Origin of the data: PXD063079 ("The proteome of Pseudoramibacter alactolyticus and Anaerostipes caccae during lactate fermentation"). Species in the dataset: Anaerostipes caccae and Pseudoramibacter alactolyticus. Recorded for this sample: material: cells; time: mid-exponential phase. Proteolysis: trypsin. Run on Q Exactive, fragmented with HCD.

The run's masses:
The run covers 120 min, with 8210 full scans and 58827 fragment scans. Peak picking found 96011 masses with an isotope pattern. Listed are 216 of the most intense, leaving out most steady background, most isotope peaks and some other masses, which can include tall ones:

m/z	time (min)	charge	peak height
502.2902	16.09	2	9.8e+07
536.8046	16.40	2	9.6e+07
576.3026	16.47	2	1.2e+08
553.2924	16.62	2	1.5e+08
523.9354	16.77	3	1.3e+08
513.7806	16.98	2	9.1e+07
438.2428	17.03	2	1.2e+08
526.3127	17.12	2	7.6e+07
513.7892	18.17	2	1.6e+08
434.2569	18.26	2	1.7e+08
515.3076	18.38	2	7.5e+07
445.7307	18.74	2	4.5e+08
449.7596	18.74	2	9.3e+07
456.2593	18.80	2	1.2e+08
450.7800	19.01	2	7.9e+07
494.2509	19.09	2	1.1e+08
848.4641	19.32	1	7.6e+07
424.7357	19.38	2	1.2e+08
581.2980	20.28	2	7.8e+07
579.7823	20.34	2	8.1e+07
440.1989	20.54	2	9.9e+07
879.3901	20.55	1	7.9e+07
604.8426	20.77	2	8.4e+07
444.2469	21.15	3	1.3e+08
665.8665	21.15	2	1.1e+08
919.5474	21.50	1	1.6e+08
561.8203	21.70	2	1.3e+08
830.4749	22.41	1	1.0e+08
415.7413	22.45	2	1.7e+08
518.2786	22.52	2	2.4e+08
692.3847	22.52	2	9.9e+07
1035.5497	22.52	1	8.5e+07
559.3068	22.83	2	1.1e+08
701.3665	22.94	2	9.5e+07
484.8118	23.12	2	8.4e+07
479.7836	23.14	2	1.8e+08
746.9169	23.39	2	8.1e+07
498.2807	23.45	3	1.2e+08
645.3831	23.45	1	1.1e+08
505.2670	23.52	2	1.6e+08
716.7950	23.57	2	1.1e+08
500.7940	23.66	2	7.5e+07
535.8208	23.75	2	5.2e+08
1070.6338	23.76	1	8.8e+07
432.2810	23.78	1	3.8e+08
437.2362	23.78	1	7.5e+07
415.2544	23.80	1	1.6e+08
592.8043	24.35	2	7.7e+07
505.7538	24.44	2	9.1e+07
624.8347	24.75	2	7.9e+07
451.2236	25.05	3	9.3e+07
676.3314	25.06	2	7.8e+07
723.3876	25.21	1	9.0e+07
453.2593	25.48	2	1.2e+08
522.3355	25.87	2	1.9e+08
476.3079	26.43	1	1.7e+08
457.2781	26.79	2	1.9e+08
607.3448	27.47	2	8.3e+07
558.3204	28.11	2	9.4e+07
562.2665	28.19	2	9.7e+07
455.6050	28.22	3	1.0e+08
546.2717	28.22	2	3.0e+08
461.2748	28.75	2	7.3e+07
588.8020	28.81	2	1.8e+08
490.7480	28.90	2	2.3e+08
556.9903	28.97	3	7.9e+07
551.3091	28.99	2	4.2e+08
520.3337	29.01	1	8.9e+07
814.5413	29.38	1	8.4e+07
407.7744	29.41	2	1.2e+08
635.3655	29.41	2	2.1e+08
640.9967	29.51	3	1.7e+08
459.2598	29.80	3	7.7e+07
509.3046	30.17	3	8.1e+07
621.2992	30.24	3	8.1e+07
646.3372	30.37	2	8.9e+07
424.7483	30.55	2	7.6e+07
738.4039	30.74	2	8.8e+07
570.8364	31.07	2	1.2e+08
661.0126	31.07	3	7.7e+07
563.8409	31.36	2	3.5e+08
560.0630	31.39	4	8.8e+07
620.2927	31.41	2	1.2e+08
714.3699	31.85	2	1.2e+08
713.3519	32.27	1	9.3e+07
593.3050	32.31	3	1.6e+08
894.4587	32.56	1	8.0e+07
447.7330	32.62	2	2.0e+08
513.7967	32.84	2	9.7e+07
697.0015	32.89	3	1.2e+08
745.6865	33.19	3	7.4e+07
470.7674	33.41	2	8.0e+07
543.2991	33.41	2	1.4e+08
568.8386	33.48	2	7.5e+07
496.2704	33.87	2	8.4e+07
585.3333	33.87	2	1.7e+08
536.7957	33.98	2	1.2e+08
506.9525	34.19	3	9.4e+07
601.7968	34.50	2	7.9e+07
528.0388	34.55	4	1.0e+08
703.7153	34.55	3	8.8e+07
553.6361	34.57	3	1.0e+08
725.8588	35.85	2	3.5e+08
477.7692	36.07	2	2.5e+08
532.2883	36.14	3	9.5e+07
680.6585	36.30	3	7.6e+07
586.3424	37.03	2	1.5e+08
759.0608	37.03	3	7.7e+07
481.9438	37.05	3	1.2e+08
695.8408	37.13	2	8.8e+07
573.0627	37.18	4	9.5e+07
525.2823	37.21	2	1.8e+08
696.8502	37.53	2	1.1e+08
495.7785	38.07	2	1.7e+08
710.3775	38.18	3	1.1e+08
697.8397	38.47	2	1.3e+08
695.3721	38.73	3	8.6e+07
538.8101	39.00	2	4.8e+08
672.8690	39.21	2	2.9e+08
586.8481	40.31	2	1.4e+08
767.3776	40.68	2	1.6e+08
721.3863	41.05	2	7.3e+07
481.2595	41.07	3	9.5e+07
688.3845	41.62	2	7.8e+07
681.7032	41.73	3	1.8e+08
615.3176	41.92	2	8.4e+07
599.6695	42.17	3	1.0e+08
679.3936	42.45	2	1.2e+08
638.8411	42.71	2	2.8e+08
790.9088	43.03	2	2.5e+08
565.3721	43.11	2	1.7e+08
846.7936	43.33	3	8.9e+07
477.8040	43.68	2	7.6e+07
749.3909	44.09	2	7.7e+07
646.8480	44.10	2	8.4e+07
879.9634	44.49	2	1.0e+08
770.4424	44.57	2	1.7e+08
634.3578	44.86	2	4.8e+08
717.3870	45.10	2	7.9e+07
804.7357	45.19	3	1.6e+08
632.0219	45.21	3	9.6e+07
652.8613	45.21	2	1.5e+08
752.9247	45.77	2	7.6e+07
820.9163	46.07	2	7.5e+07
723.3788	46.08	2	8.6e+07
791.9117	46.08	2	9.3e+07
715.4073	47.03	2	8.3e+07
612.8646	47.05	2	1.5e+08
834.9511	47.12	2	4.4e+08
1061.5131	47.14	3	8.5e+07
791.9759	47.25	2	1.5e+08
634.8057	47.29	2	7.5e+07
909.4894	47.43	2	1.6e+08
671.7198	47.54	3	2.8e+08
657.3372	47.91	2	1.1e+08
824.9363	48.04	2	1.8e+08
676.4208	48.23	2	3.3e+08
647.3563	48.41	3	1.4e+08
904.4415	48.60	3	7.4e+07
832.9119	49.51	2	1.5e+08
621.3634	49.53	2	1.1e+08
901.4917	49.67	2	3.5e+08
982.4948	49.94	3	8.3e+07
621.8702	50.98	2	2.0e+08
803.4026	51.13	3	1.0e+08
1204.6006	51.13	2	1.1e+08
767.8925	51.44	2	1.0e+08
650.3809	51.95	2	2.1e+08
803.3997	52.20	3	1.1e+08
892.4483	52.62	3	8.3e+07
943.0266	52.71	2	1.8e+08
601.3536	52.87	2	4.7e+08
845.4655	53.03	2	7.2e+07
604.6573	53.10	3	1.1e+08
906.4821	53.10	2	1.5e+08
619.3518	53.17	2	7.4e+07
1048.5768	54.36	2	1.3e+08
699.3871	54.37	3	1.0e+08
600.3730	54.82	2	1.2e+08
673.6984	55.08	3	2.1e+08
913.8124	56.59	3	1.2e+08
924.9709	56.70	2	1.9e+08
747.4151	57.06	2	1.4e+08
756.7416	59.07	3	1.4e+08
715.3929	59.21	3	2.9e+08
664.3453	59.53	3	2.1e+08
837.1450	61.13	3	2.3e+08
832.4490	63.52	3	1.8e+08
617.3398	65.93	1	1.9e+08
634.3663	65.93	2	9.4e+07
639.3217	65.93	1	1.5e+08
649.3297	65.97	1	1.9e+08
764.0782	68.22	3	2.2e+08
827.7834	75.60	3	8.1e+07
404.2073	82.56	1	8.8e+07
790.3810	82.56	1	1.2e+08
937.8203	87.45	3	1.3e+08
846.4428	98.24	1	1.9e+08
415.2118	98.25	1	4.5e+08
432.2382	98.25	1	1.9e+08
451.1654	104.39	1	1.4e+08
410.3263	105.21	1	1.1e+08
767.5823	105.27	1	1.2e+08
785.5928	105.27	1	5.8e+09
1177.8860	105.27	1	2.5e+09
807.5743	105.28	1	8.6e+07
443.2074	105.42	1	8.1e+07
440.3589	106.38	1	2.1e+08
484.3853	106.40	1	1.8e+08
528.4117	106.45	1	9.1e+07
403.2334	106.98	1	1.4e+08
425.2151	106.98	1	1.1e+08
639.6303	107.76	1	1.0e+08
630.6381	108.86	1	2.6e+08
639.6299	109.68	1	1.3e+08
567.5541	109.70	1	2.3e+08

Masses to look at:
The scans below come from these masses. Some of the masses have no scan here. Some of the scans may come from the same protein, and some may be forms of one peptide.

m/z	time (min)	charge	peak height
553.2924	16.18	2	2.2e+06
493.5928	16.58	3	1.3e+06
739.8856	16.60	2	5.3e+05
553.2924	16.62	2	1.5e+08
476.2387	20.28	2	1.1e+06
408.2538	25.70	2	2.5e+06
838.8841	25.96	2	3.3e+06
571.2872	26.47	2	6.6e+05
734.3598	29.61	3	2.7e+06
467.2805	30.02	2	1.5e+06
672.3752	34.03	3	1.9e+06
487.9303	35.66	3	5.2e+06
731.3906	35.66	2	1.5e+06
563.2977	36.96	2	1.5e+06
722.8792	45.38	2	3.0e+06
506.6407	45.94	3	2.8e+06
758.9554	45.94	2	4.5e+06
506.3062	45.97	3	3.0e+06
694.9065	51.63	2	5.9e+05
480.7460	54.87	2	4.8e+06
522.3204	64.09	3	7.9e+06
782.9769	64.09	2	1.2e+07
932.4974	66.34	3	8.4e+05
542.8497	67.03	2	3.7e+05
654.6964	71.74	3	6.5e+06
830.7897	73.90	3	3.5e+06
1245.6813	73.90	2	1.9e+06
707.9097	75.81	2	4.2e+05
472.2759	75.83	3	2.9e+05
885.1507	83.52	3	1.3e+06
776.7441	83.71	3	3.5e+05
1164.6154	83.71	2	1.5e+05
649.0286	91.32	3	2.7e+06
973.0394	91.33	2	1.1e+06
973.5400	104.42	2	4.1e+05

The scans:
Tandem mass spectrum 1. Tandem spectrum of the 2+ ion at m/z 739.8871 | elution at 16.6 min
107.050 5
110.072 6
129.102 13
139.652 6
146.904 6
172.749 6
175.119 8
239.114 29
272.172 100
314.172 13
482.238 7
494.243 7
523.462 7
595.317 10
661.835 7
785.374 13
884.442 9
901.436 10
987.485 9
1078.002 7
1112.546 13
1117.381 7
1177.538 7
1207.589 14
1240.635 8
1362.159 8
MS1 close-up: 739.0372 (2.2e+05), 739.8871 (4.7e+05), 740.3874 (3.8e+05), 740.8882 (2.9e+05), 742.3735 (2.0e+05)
What each peak is: y2 at 272.172, b2 at 239.114, b11 at 1207.589, y7 at 785.374, y10 at 1112.546, b5 at 595.317, y8 at 884.442, y1 at 175.119, y11 at 1240.635, b4 at 482.238, Imm-H at 110.072
Sequences that fit:
1) THKDIVAPTEDPR (99%)

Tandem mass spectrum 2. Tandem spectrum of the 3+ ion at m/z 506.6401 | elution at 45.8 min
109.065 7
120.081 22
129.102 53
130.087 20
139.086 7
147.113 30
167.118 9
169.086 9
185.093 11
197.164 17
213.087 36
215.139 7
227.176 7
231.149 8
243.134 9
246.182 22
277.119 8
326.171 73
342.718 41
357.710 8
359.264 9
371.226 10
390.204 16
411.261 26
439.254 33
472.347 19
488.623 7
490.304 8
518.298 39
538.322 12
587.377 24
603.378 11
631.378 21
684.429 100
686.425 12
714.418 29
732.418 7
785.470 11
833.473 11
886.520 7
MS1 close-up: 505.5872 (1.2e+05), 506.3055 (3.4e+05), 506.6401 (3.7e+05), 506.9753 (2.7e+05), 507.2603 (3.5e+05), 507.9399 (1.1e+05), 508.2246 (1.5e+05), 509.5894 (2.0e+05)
What each peak is: y6 at 684.429, int(PDL) at 326.171, y1-H2O at 129.102, y6(2+) at 342.718, b4 at 518.298, int(PD) at 213.087, int(PDLI) at 439.254, y1 at 147.113, b6-H2O at 714.418, y5 at 587.377, y2 at 246.182, Imm-F at 120.081, b5 at 631.378, y1-NH3 at 130.087, y4 at 472.347, int(IEF) at 390.204, int(PDLIV) at 538.322, int(PD-CO) at 185.093, b7 at 833.473, y7 at 785.470, b3 at 371.226, y3 at 359.264, int(IE) at 243.134, int(EF) at 277.119, b6-H2O(2+) at 357.710, a4 at 490.304, b6 at 732.418, int(LT) at 215.139, y8 at 886.520, int(LI) at 227.176
Sequences that fit:
1) KIEFLTTPDLIVK picked at isotope +1 (99%)

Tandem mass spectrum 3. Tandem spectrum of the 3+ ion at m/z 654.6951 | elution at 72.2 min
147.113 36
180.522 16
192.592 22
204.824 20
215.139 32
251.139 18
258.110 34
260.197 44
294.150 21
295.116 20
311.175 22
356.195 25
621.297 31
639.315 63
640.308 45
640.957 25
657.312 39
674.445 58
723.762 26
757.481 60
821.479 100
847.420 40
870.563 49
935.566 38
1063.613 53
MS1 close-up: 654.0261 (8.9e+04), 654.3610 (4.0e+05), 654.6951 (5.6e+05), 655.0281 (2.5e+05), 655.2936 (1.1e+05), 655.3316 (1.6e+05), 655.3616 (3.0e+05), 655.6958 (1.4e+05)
What each peak is: y7 at 821.479, b6-H2O at 639.315, y7-CH4SO at 757.481, y6 at 674.445, y9 at 1063.613, y8-CH4SO at 870.563, y2 at 260.197, b6 at 657.312, y1 at 147.113, int(QE) at 258.110, int(TL) at 215.139, b3 at 356.195
Sequences that fit:
1) QNIEATLQEIM[Oxidation]STLILK picked at isotope +1 (90%)

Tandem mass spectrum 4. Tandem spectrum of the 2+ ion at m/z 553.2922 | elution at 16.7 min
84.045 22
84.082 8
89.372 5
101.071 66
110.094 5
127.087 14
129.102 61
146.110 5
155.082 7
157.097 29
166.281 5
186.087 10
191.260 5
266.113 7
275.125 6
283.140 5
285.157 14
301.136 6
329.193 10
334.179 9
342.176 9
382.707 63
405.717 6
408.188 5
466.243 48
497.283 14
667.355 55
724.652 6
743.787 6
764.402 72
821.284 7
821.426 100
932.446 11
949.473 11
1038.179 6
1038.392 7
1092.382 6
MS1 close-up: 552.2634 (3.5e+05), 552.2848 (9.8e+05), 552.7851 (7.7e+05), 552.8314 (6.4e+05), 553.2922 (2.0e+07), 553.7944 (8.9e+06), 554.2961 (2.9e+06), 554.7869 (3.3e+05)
What each peak is: no assignments
Sequences that fit: unassigned

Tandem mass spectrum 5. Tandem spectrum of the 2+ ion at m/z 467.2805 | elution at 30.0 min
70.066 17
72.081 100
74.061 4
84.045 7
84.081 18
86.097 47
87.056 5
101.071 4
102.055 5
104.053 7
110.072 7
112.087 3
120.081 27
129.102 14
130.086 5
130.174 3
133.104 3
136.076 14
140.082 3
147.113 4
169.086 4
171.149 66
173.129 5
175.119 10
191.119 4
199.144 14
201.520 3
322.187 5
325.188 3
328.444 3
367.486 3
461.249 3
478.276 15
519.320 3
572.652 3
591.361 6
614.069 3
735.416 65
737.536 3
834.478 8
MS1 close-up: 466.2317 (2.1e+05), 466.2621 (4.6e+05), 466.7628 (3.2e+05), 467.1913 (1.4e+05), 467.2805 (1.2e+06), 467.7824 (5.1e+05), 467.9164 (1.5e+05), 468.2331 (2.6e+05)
What each peak is: Imm-V at 72.081, a2 at 171.149, y7 at 735.416, Imm-L/I at 86.097, Imm-F at 120.081, y4 at 478.276, b2 at 199.144, y1 at 175.119, y8 at 834.478, y5 at 591.361, y2 at 322.187, b4-H2O at 325.188, Imm-R-NH3 at 112.087, y4-NH3 at 461.249
Sequences that fit:
1) VVGSIGVFR (99%)

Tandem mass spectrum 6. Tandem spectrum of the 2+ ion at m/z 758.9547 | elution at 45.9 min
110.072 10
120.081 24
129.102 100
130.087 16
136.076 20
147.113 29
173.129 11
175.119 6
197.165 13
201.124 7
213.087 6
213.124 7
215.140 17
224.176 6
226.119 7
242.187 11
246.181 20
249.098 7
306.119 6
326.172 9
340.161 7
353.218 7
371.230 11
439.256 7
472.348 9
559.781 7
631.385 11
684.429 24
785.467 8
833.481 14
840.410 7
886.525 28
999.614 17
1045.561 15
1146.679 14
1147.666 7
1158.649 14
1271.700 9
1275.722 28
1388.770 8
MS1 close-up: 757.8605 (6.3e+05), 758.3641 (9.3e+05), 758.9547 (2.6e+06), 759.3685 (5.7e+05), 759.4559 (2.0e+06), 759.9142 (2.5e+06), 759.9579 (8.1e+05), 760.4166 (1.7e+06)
What each peak is: y1-H2O at 129.102, y1 at 147.113, y11 at 1275.722, y8 at 886.525, Imm-F at 120.081, y6 at 684.429, y2 at 246.181, y9 at 999.614, int(LT) at 215.140, y1-NH3 at 130.087, b9 at 1045.561, b10 at 1158.649, b7 at 833.481, y10 at 1146.679, b2 at 242.187, b5 at 631.385, b3 at 371.230, int(PDL) at 326.172, y4 at 472.348, y7 at 785.467, int(PDLI) at 439.256, b3-H2O at 353.218, b2-H2O at 224.176, int(PD) at 213.087
Sequences that fit:
1) KIEFLTTPDLIVK (99%)

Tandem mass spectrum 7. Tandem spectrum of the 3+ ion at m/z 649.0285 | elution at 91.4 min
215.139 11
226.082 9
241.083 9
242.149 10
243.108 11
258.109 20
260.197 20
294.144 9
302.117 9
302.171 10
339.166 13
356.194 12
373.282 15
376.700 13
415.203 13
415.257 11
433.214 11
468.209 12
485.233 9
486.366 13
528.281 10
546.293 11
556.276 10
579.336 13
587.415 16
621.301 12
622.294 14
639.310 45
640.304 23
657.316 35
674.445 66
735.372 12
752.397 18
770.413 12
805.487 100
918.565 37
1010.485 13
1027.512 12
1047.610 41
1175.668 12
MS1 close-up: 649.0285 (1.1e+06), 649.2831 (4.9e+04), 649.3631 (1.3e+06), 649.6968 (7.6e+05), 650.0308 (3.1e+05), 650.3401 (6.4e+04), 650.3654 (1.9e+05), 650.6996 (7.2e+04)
What each peak is: y7 at 805.487, y6 at 674.445, b6-H2O at 639.310, y9 at 1047.610, y8 at 918.565, b6 at 657.316, b6-NH3 at 640.304, y2 at 260.197, int(QE) at 258.109, b7-H2O at 752.397, y5 at 587.415, y3 at 373.282, y10-H2O(2+) at 579.336, b3-NH3 at 339.166, b9-NH3 at 1010.485, y4 at 486.366, b9 at 1027.512, b4-NH3 at 468.209, y10 at 1175.668, b7 at 770.413, b3 at 356.194, int(TL) at 215.139, int(IMST) at 433.214, int(STLI) at 415.257, b2 at 243.108, a5 at 528.281, b5 at 556.276, int(LQ) at 242.149, int(STL) at 302.171, b4 at 485.233, b2-NH3 at 226.082
Sequences that fit:
1) QNIEATLQEIMSTLILK (99%)

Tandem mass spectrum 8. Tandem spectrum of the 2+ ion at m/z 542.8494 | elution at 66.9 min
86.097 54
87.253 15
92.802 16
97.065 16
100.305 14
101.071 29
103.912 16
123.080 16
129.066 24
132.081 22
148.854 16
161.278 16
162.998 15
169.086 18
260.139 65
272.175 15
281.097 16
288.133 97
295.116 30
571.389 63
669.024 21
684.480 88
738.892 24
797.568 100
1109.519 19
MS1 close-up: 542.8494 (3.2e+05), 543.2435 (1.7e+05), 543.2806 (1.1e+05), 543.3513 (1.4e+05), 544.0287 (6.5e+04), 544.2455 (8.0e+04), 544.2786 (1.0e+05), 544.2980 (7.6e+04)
What each peak is: y7 at 797.568, b2 at 288.133, y6 at 684.480, a2 at 260.139, y5 at 571.389, Imm-L/I at 86.097
Sequences that fit:
1) TWILGILLR (90%)

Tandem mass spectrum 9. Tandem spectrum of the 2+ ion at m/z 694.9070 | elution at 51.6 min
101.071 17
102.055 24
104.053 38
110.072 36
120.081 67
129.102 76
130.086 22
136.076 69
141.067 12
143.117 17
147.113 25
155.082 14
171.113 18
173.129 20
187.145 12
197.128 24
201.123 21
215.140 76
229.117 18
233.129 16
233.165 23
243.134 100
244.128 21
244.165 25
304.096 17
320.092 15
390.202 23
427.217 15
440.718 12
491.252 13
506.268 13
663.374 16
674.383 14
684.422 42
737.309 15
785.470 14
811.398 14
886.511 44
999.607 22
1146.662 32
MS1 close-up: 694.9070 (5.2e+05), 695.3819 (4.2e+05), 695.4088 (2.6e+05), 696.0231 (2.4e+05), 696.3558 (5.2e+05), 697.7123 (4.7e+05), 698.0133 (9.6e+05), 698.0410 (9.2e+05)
Relative to scan 6, this peptide measures about 128.10 Da lighter. Shared peaks include scan 6's y1, y6, y7, y8, y9 and y10. Moved by the same mass: scan 6's b3 to 243.134 (b2 here).
What each peak is: b2 at 243.134, y1-H2O at 129.102, a2 at 215.140, Imm-F at 120.081, y8 at 886.511, y6 at 684.422, y10 at 1146.662, y1 at 147.113, Imm-E at 102.055, b3 at 390.202, y9 at 999.607, y1-NH3 at 130.086, int(DL-CO) at 201.123, int(DL) at 229.117, int(TPDL) at 427.217, y7 at 785.470
Sequences that fit:
1) IEFLTTPDLIVK (99%)

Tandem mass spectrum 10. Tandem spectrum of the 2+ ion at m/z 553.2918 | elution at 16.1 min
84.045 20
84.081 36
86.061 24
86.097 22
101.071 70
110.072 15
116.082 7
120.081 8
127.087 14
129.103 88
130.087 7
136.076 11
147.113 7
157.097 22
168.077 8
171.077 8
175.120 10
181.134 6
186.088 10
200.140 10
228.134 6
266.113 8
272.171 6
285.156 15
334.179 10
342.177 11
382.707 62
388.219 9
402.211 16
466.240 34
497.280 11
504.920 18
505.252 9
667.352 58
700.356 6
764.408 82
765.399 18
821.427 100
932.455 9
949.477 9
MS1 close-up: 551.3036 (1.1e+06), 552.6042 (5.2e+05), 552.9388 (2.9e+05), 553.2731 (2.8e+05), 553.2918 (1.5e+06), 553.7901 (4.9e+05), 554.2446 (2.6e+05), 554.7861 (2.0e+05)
What each peak is: y6 at 821.427, a2 at 129.103, Imm-K-NH3 at 84.081, y8-H2O(2+) at 466.240, b2 at 157.097, Imm-L/I at 86.097, Imm-E-H2O at 84.045, y6-H2O(2+) at 402.211, b4 at 285.156, a3 at 200.140, y8 at 949.477, y8-NH3 at 932.455, y1-NH3 at 130.087, y1 at 147.113, b3 at 228.134
Sequences that fit:
1) GVAGEVLM[Oxidation]WK (35%)

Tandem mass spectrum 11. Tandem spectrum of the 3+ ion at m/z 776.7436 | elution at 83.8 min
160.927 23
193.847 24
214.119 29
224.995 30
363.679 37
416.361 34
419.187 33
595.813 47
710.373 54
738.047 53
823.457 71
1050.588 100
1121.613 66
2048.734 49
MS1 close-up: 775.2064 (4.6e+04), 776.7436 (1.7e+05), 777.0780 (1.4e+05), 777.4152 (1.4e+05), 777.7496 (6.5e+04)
What each peak is: y10 at 1050.588, y7 at 823.457, y11 at 1121.613, y6 at 710.373, b2 at 214.119
Sequences that fit:
1) VNDEYFINVLAGGLLTDIAYK (90%)

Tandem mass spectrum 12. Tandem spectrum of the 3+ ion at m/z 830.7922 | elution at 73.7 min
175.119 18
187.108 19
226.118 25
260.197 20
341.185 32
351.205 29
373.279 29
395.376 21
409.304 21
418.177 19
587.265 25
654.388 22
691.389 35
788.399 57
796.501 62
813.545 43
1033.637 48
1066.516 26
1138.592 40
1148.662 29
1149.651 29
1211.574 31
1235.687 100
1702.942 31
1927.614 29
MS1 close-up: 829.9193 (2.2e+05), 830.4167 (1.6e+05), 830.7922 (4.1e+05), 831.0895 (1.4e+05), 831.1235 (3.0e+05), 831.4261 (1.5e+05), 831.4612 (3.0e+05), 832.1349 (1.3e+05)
What each peak is: y11 at 1235.687, b9 at 788.399, y9 at 1033.637, y7 at 813.545, b13-H2O at 1138.592, int(PTAA) at 341.185, y16 at 1702.942, y10 at 1148.662, y3 at 373.279, b3-H2O at 226.118, y2 at 260.197, b2 at 187.108
Sequences that fit:
1) SVGGFPTAAPLASVSDGYLDVLILK (90%)

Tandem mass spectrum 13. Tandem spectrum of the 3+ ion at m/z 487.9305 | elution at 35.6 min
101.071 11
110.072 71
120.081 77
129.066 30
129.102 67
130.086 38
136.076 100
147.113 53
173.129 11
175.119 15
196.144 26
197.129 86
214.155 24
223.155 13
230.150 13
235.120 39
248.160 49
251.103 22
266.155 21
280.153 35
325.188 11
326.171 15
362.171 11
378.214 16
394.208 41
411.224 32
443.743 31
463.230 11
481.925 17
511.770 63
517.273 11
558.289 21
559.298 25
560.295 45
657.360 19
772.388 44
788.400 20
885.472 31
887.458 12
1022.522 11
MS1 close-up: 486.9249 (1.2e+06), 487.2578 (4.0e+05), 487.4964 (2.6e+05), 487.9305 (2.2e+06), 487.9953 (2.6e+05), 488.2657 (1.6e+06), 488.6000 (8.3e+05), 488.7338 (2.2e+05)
What each peak is: Imm-Y at 136.076, Imm-F at 120.081, Imm-H at 110.072, y1-H2O at 129.102, y8(2+) at 511.770, y1 at 147.113, y2 at 248.160, y9(2+) at 560.295, y6 at 772.388, b7-H2O(2+) at 394.208, int(PH) at 235.120, y1-NH3 at 130.086, b5-H2O(2+) at 280.153, y3 at 411.224, b8-H2O(2+) at 443.743, y7 at 885.472, b5-H2O at 559.298, a2 at 214.155, y4 at 558.289, b7-NH3 at 788.400, y5 at 657.360, p-H2O(3+) at 481.925, b3-NH3 at 326.171, y2-H2O at 230.150, b8-NH3 at 887.458, a1 at 101.071, int(PHID) at 463.230, y8 at 1022.522, b9-H2O(2+) at 517.273, b3-H2O at 325.188, int(DVF) at 362.171
Sequences that fit:
1) QITPHIDVFYTK (99%)

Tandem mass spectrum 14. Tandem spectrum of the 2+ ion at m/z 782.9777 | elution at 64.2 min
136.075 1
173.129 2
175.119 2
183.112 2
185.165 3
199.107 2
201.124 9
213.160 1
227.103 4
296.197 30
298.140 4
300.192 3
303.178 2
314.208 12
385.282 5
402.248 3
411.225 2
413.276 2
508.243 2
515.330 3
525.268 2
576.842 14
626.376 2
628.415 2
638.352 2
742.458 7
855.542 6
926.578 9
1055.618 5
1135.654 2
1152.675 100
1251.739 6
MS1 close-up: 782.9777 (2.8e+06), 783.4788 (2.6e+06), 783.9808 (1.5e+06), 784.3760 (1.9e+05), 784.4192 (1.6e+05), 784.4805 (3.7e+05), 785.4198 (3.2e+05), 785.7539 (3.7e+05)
What each peak is: y10 at 1152.675, b3-H2O at 296.197, y10(2+) at 576.842, b3 at 314.208, y8 at 926.578, b2 at 201.124, y6 at 742.458, y11 at 1251.739, y7 at 855.542, y9 at 1055.618, a4 at 385.282, int(PEA) at 298.140, int(PE) at 227.103, y3 at 402.248, y4 at 515.330, int(IV-CO) at 185.165, int(SIV) at 300.192, y11(2+) at 626.376, y5 at 628.415, y10-NH3 at 1135.654, int(PEALNI) at 638.352, b4 at 413.276, a2 at 173.129, b2-H2O at 183.112, int(PEALN) at 525.268, int(PEAL) at 411.225, y2 at 303.178, int(PE-CO) at 199.107, y1 at 175.119, int(IV) at 213.160
Sequences that fit:
1) ISIVPEALNILVQR (99%)

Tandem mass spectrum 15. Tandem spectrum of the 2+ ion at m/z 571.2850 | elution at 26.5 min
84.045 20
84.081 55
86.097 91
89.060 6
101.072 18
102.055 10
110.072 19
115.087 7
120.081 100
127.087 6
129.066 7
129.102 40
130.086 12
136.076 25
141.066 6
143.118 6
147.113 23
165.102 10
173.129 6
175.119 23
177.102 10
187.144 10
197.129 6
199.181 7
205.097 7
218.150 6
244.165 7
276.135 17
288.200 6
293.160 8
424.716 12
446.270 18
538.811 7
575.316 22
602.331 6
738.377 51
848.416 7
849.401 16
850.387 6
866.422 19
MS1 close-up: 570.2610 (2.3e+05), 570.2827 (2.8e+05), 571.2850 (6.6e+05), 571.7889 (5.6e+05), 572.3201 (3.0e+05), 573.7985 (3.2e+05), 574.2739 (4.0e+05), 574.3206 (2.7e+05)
What each peak is: Imm-F at 120.081, Imm-L/I at 86.097, y6 at 738.377, Imm-Y at 136.076, y1 at 175.119, y5 at 575.316, Imm-E-H2O at 84.045, a2 at 101.072, y4 at 446.270, b3 at 276.135, y7-NH3 at 849.401, y7-H2O(2+) at 424.716, Imm-E at 102.055, int(GF-CO) at 177.102, b2 at 129.066, y7-H2O at 848.416, int(GF) at 205.097, y2 at 288.200
Sequences that fit:
1) AGFQYEGTLR (99%)

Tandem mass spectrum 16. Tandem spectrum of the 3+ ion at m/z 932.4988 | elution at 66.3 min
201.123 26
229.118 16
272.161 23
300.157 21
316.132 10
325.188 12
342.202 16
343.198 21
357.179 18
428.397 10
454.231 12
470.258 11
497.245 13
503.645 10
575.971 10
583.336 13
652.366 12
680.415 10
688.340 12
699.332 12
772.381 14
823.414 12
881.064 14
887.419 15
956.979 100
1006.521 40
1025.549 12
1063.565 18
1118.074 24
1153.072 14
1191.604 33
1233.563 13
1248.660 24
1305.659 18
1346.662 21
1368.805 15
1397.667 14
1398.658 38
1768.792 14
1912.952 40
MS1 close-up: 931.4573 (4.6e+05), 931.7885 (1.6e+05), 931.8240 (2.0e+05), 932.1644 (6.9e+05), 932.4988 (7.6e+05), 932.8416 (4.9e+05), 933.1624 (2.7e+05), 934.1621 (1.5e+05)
What each peak is: y18(2+) at 956.979, y19(2+) at 1006.521, y18 at 1912.952, b2 at 201.123, b3 at 272.161, int(IGE) at 300.157, b4 at 343.198, y12 at 1346.662, int(AAVD) at 357.179, int(DLL) at 342.202, int(DL) at 229.118, y7-NH3 at 887.419, y11 at 1233.563, b7-H2O at 652.366, int(PGIGE) at 454.231, y15(2+) at 823.414, b4-H2O at 325.188
Sequences that fit:
1) TVAAVDLLVPGIGEIIGGSQREDDLEK picked at isotope +1 (90%)

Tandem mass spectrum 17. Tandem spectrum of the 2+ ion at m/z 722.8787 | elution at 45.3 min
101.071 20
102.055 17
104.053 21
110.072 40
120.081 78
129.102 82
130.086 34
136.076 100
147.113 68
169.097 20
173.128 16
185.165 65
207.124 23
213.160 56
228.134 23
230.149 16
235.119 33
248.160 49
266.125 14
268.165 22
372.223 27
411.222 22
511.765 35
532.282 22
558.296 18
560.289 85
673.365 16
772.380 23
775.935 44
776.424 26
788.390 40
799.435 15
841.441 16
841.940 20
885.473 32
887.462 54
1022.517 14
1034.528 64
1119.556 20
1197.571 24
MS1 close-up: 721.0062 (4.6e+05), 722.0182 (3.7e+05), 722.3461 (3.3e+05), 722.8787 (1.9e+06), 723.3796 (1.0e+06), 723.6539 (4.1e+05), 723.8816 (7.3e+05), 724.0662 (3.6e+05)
Relative to scan 13, the neutral mass is about 17.03 Da lighter. The peaks in common include scan 13's y1, y2, y3, y4, y6, y7, y8 and y8(2+).
What each peak is: Imm-Y at 136.076, b5 at 560.289, y1-H2O at 129.102, Imm-F at 120.081, y1 at 147.113, b9 at 1034.528, b8 at 887.462, y2 at 248.160, Imm-H at 110.072, b7 at 788.390, y8(2+) at 511.765, y1-NH3 at 130.086, int(PH) at 235.119, y7 at 885.473, b10 at 1197.571, y6 at 772.380, int(PH-CO) at 207.124, y3 at 411.222, Imm-Q at 101.071, y4 at 558.296, y2-H2O at 230.149, b6 at 673.365, y8 at 1022.517
Sequences that fit:
1) [Gln->pyro-Glu]-QITPHIDVFYTK (99%)

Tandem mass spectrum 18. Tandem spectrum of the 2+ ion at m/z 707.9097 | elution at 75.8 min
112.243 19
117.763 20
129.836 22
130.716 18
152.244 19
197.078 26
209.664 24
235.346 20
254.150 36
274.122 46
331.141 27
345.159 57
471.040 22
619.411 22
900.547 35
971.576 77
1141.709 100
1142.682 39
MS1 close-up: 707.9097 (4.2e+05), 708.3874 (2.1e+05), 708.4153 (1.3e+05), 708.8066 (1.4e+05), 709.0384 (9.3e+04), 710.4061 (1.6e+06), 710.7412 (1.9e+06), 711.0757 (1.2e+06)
What each peak is: y11 at 1141.709, y9 at 971.576, b3 at 345.159, b2 at 274.122, y8 at 900.547, int(C[Carbamidomethyl]AV) at 331.141
Sequences that fit:
1) IC[Carbamidomethyl]AVADIISALIR (90%)

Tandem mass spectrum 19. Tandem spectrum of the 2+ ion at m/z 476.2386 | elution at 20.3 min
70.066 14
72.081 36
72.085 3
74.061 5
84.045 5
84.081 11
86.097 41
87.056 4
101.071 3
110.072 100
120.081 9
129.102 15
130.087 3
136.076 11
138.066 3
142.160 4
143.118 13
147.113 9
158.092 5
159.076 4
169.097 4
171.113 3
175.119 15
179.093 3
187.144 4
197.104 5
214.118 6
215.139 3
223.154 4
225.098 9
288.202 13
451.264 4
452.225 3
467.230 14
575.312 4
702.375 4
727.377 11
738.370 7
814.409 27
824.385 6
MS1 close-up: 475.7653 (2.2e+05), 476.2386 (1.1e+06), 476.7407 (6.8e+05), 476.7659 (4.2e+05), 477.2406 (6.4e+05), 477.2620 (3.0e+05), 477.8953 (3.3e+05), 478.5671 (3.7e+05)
What each peak is: Imm-H at 110.072, Imm-L/I at 86.097, y6 at 814.409, y1 at 175.119, p-H2O(2+) at 467.230, y2 at 288.202, Imm-Y at 136.076, y5 at 727.377, b2 at 225.098, Imm-F at 120.081, Imm-E-H2O at 84.045, y1-NH3 at 158.092, a2 at 197.104, y3 at 451.264
Sequences that fit:
1) HSFEYLR (99%)

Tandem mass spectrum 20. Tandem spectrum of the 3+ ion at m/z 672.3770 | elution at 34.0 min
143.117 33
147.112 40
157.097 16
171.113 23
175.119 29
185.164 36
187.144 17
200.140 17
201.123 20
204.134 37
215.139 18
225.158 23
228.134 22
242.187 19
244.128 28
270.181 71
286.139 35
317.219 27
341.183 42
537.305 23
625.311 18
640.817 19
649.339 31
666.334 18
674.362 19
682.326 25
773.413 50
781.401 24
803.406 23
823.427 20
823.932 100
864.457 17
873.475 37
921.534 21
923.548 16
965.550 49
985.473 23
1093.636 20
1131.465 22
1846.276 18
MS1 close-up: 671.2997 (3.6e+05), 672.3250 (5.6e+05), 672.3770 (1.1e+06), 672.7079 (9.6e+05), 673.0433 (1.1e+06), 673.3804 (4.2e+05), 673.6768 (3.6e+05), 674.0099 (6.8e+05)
What each peak is: y17(2+) at 823.932, b3 at 270.181, y16(2+) at 773.413, y9 at 965.550, y1 at 147.112, y2 at 204.134, y18(2+) at 873.475, int(GI-CO) at 143.117, y3 at 317.219, int(GI) at 171.113, y5 at 537.305, int(VT) at 201.123, y10 at 1093.636, a3 at 242.187, b15-H2O(2+) at 674.362, y18-H2O(2+) at 864.457, b2 at 157.097
Sequences that fit:
1) VGIVTGGGSGHKPAFIGYIGK (99%)

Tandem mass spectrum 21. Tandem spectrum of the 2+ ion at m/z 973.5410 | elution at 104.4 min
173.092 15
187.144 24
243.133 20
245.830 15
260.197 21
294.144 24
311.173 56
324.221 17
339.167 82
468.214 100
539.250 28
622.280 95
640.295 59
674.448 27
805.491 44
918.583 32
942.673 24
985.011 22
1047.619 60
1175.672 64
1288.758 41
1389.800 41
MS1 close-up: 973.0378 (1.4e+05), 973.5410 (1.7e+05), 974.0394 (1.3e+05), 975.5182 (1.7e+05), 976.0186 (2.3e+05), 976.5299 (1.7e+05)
What each peak is: b4-NH3 at 468.214, b3-NH3 at 339.167, y10 at 1175.672, y9 at 1047.619, b6-NH3 at 640.295, y7 at 805.491, y11 at 1288.758, y12 at 1389.800, y8 at 918.583, b5-NH3 at 539.250, y6 at 674.448, y2 at 260.197, int(IE) at 243.133, int(AT) at 173.092
Sequences that fit:
1) QNIEATLQEIMSTLILK picked at isotope +1 (98%)

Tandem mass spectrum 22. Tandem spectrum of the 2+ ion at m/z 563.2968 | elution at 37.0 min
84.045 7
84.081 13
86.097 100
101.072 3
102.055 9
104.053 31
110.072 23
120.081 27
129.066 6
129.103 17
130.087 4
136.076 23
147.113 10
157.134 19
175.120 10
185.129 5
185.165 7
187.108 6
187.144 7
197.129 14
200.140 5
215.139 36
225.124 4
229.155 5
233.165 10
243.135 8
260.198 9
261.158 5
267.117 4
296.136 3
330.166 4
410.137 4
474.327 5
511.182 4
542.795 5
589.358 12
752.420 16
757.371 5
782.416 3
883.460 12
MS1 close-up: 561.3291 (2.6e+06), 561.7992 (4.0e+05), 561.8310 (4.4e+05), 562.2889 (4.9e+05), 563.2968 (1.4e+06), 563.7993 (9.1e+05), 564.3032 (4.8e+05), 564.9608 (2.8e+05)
What each peak is: Imm-L/I at 86.097, a2 at 215.139, Imm-M at 104.053, Imm-Y at 136.076, y1-H2O at 129.103, y6 at 752.420, Imm-K-NH3 at 84.081, y5 at 589.358, y7 at 883.460, y1 at 147.113, y2 at 260.198, a1 at 102.055, b2 at 243.135, Imm-E-H2O at 84.045, y4 at 474.327, y4-NH3(2+) at 229.155, y1-NH3 at 130.087, b2-H2O at 225.124, int(MYD) at 410.137, int(DTI) at 330.166
Sequences that fit:
1) EIMYDTILK (99%)

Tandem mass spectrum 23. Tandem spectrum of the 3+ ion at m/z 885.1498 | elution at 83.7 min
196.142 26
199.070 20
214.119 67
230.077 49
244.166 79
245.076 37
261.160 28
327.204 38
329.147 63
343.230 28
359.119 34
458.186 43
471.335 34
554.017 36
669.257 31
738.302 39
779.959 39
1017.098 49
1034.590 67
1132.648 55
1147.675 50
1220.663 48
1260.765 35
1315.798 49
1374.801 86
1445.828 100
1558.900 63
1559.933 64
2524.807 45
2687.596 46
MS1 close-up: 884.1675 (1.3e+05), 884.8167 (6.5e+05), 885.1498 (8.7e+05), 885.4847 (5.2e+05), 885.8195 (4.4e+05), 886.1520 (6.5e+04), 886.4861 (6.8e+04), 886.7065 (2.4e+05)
What each peak is: y14 at 1445.828, y13 at 1374.801, y2 at 244.166, y9 at 1034.590, b2 at 214.119, b3 at 329.147, y15 at 1558.900, y10 at 1147.675, y19(2+) at 1017.098, int(ND) at 230.077, y22(2+) at 1220.663, b4 at 458.186, y15(2+) at 779.959, int(DE) at 245.076, y11 at 1260.765, int(NDE) at 359.119, y4 at 471.335, y3 at 343.230, int(FI) at 261.160
Sequences that fit:
1) VNDEYFIN[Deamidated]VLAGGLLTDIAYKVPK (55%)
2) VNDEYFINVLAGGLLTDIAYKVPK picked at isotope +1 (30%)
The extra dalton could be deamidation or an isotope peak.

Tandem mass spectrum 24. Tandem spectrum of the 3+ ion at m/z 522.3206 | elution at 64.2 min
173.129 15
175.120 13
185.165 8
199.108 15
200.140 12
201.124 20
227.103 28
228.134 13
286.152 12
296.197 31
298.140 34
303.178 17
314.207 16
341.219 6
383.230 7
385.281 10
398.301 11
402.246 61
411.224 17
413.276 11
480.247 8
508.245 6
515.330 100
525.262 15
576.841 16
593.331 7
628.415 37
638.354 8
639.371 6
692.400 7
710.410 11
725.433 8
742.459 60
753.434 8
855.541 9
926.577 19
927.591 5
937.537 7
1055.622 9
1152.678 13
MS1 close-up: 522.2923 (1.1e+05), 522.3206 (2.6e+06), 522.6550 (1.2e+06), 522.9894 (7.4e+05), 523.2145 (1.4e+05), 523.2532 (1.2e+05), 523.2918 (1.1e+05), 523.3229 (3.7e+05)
Same neutral mass as scan 14, in a different charge state and at about the same time. Shared peaks include that scan's y4, y5, y6, y7, y8, y9, y10 and y10(2+).
What each peak is: y4 at 515.330, y3 at 402.246, y6 at 742.459, y5 at 628.415, int(PEA) at 298.140, b3-H2O at 296.197, int(PE) at 227.103, b2 at 201.124, y8 at 926.577, y2 at 303.178, int(PEAL) at 411.224, b3 at 314.207, y10(2+) at 576.841, a2 at 173.129, int(PE-CO) at 199.108, y1 at 175.120, y10 at 1152.678, int(LN) at 228.134, y2-NH3 at 286.152, int(LN-CO) at 200.140, b4 at 413.276, b7 at 710.410, a4 at 385.281, y7 at 855.541, y9 at 1055.622, int(PEALNI) at 638.354, y6-NH3 at 725.433, b9 at 937.537, b7-H2O at 692.400, b6 at 639.371, int(LNI) at 341.219
Sequences that fit:
1) ISIVPEALNILVQR (99%)

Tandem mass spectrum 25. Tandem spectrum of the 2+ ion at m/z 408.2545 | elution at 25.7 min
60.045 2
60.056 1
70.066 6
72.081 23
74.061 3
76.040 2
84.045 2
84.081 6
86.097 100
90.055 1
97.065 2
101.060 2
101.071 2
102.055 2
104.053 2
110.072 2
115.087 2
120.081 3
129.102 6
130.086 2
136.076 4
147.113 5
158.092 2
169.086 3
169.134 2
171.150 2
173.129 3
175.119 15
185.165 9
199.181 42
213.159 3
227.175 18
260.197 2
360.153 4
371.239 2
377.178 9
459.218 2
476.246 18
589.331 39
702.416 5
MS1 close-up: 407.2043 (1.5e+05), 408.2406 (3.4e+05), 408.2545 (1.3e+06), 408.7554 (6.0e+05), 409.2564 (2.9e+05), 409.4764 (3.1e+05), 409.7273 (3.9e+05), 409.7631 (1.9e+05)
What each peak is: Imm-L/I at 86.097, a2 at 199.181, y5 at 589.331, Imm-V at 72.081, b2 at 227.175, y4 at 476.246, y1 at 175.119, int(LV-CO) at 185.165, y3 at 377.178, y6 at 702.416, y3-NH3 at 360.153, int(LV) at 213.159, y1-NH3 at 158.092, y4-NH3 at 459.218, Imm-S at 60.045
Sequences that fit:
1) LLLVSDR (90%)

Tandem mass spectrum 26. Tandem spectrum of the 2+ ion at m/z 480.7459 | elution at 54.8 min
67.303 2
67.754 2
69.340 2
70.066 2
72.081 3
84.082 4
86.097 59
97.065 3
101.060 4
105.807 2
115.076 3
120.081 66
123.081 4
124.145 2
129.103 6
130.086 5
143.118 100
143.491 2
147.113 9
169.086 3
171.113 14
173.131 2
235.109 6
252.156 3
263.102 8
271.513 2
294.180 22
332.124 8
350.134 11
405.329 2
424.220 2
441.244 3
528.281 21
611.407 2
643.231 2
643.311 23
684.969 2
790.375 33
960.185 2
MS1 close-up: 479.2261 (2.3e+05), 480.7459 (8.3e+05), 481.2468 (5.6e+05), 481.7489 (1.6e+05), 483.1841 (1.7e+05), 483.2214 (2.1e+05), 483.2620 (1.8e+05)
What each peak is: a2 at 143.118, Imm-F at 120.081, Imm-L/I at 86.097, y6 at 790.375, y5 at 643.311, y2 at 294.180, y4 at 528.281, b2 at 171.113, int(FDS) at 350.134, y1 at 147.113, int(FD) at 263.102, int(FDS-H2O) at 332.124, int(SF) at 235.109, y1-H2O at 129.103, y1-NH3 at 130.086, Imm-K-NH3 at 84.082, y3 at 441.244, y3-NH3 at 424.220
Sequences that fit:
1) GLFDSFFK (99%)

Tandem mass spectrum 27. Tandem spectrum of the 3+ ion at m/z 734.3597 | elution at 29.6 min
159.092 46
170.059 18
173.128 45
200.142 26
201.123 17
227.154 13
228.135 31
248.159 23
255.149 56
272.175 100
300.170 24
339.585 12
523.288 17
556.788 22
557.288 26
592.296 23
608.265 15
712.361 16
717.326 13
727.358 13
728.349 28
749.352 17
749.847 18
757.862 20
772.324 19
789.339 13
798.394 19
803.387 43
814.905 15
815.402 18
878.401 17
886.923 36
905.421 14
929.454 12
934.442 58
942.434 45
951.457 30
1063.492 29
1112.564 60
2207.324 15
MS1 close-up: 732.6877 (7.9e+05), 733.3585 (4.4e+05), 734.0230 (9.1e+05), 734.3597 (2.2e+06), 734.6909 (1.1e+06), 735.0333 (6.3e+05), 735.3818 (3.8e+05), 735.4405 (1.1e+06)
What each peak is: a2 at 272.175, y9 at 1112.564, Imm-W at 159.092, int(SI-CO) at 173.128, y16-NH3(2+) at 942.434, y15(2+) at 886.923, b8 at 951.457, p-NH3(3+) at 728.349, y9(2+) isotope at 557.288, b2 at 300.170, y2 at 248.159, y9(2+) at 556.788, b13(2+) at 757.862, y6 at 815.402, y4 at 523.288, b13-NH3(2+) at 749.352, int(SI) at 201.123, y15-NH3(2+) at 878.401, y13(2+) at 814.905
Sequences that fit:
1) WLQGSHQNHPSIEYFQTK picked at isotope +1 (99%)

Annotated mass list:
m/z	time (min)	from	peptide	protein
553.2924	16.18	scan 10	GVAGEVLM[Oxidation]WK (only a guess)	DAK1 domain protein (B0MBA4), if the peptide is right
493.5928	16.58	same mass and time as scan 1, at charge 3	THKDIVAPTEDPR	DAK1 domain protein (B0MBA4)
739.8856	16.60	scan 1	THKDIVAPTEDPR	DAK1 domain protein (B0MBA4)
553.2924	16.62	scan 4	not assigned	-
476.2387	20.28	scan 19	HSFEYLR	asnS
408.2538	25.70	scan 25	LLLVSDR	minE
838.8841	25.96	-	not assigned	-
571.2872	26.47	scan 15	AGFQYEGTLR	Acetyltransferase, GNAT family (B0MDL7)
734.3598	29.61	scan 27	WLQGSHQNHPSIEYFQTK picked at isotope +1	Lipid kinase, YegS/Rv2252/BmrU family (B0MIJ0)
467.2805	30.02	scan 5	VVGSIGVFR	Acetyltransferase, GNAT family (B0MDL7)
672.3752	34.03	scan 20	VGIVTGGGSGHKPAFIGYIGK	DAK1 domain protein (B0MBA4)
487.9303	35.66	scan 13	QITPHIDVFYTK	Lipid kinase, YegS/Rv2252/BmrU family (B0MIJ0)
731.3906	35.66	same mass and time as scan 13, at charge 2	QITPHIDVFYTK	Lipid kinase, YegS/Rv2252/BmrU family (B0MIJ0)
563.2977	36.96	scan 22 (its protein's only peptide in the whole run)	EIMYDTILK	HEPN domain protein (B0MIU8) (rests on one peptide)
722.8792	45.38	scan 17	[Gln->pyro-Glu]-QITPHIDVFYTK	Lipid kinase, YegS/Rv2252/BmrU family (B0MIJ0)
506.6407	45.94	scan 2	KIEFLTTPDLIVK picked at isotope +1	Lipid kinase, YegS/Rv2252/BmrU family (B0MIJ0)
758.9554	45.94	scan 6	KIEFLTTPDLIVK	Lipid kinase, YegS/Rv2252/BmrU family (B0MIJ0)
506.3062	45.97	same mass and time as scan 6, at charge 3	KIEFLTTPDLIVK	Lipid kinase, YegS/Rv2252/BmrU family (B0MIJ0)
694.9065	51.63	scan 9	IEFLTTPDLIVK	Lipid kinase, YegS/Rv2252/BmrU family (B0MIJ0)
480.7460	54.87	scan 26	GLFDSFFK	minE
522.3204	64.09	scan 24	ISIVPEALNILVQR	Lipid kinase, YegS/Rv2252/BmrU family (B0MIJ0)
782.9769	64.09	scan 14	ISIVPEALNILVQR	Lipid kinase, YegS/Rv2252/BmrU family (B0MIJ0)
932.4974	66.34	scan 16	TVAAVDLLVPGIGEIIGGSQREDDLEK picked at isotope +1	asnS
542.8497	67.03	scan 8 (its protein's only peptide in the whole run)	TWILGILLR	rbsK (rests on one peptide)
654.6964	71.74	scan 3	QNIEATLQEIM[Oxidation]STLILK picked at isotope +1	Lipid kinase, YegS/Rv2252/BmrU family (B0MIJ0)
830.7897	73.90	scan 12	SVGGFPTAAPLASVSDGYLDVLILK	Lipid kinase, YegS/Rv2252/BmrU family (B0MIJ0)
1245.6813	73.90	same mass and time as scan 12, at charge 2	SVGGFPTAAPLASVSDGYLDVLILK	Lipid kinase, YegS/Rv2252/BmrU family (B0MIJ0)
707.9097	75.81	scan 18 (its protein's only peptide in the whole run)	IC[Carbamidomethyl]AVADIISALIR	HDIG domain protein (B0MCS3) (rests on one peptide)
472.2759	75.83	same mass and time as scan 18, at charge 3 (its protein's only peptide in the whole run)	IC[Carbamidomethyl]AVADIISALIR	HDIG domain protein (B0MCS3) (rests on one peptide)
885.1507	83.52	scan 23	VNDEYFIN[Deamidated]VLAGGLLTDIAYKVPK (uncertain)	Lipid kinase, YegS/Rv2252/BmrU family (B0MIJ0)
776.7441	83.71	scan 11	VNDEYFINVLAGGLLTDIAYK	Lipid kinase, YegS/Rv2252/BmrU family (B0MIJ0)
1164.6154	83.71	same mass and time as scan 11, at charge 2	VNDEYFINVLAGGLLTDIAYK	Lipid kinase, YegS/Rv2252/BmrU family (B0MIJ0)
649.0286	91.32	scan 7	QNIEATLQEIMSTLILK	Lipid kinase, YegS/Rv2252/BmrU family (B0MIJ0)
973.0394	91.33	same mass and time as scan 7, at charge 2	QNIEATLQEIMSTLILK	Lipid kinase, YegS/Rv2252/BmrU family (B0MIJ0)
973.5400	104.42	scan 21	QNIEATLQEIMSTLILK picked at isotope +1	Lipid kinase, YegS/Rv2252/BmrU family (B0MIJ0)

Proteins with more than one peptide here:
- Scans 1 and 20: 2 peptides of DAK1 domain protein (ANACAC_00831, B0MBA4, Anaerostipes caccae). These scans cover residues 22-34 and 47-67 of its 351 residues. Scan 10 may belong here too.
- Scans 2, 3, 6, 7, 9, 11, 12, 13, 14, 17, 21, 23, 24 and 27: 9 peptides of Lipid kinase, YegS/Rv2252/BmrU family (ANACAC_03444, B0MIJ0, Anaerostipes caccae). These scans cover residues 22-50, 136-159, 211-266 and 296-309 of its 313 residues.
- Scans 5 and 15: 2 peptides of Acetyltransferase, GNAT family (ANACAC_01660, B0MDL7, Anaerostipes caccae). These scans cover residues 68-76 and 139-148 of its 171 residues.
- Scans 16 and 19: 2 peptides of Asparagine--tRNA ligase (asnS, B0MGM0, Anaerostipes caccae). These scans cover residues 113-119 and 371-397 of its 461 residues.
- Scans 25 and 26: 2 peptides of Cell division topological specificity factor (minE, B0M9T9, Anaerostipes caccae). These scans cover residues 2-9 and 23-29 of its 88 residues.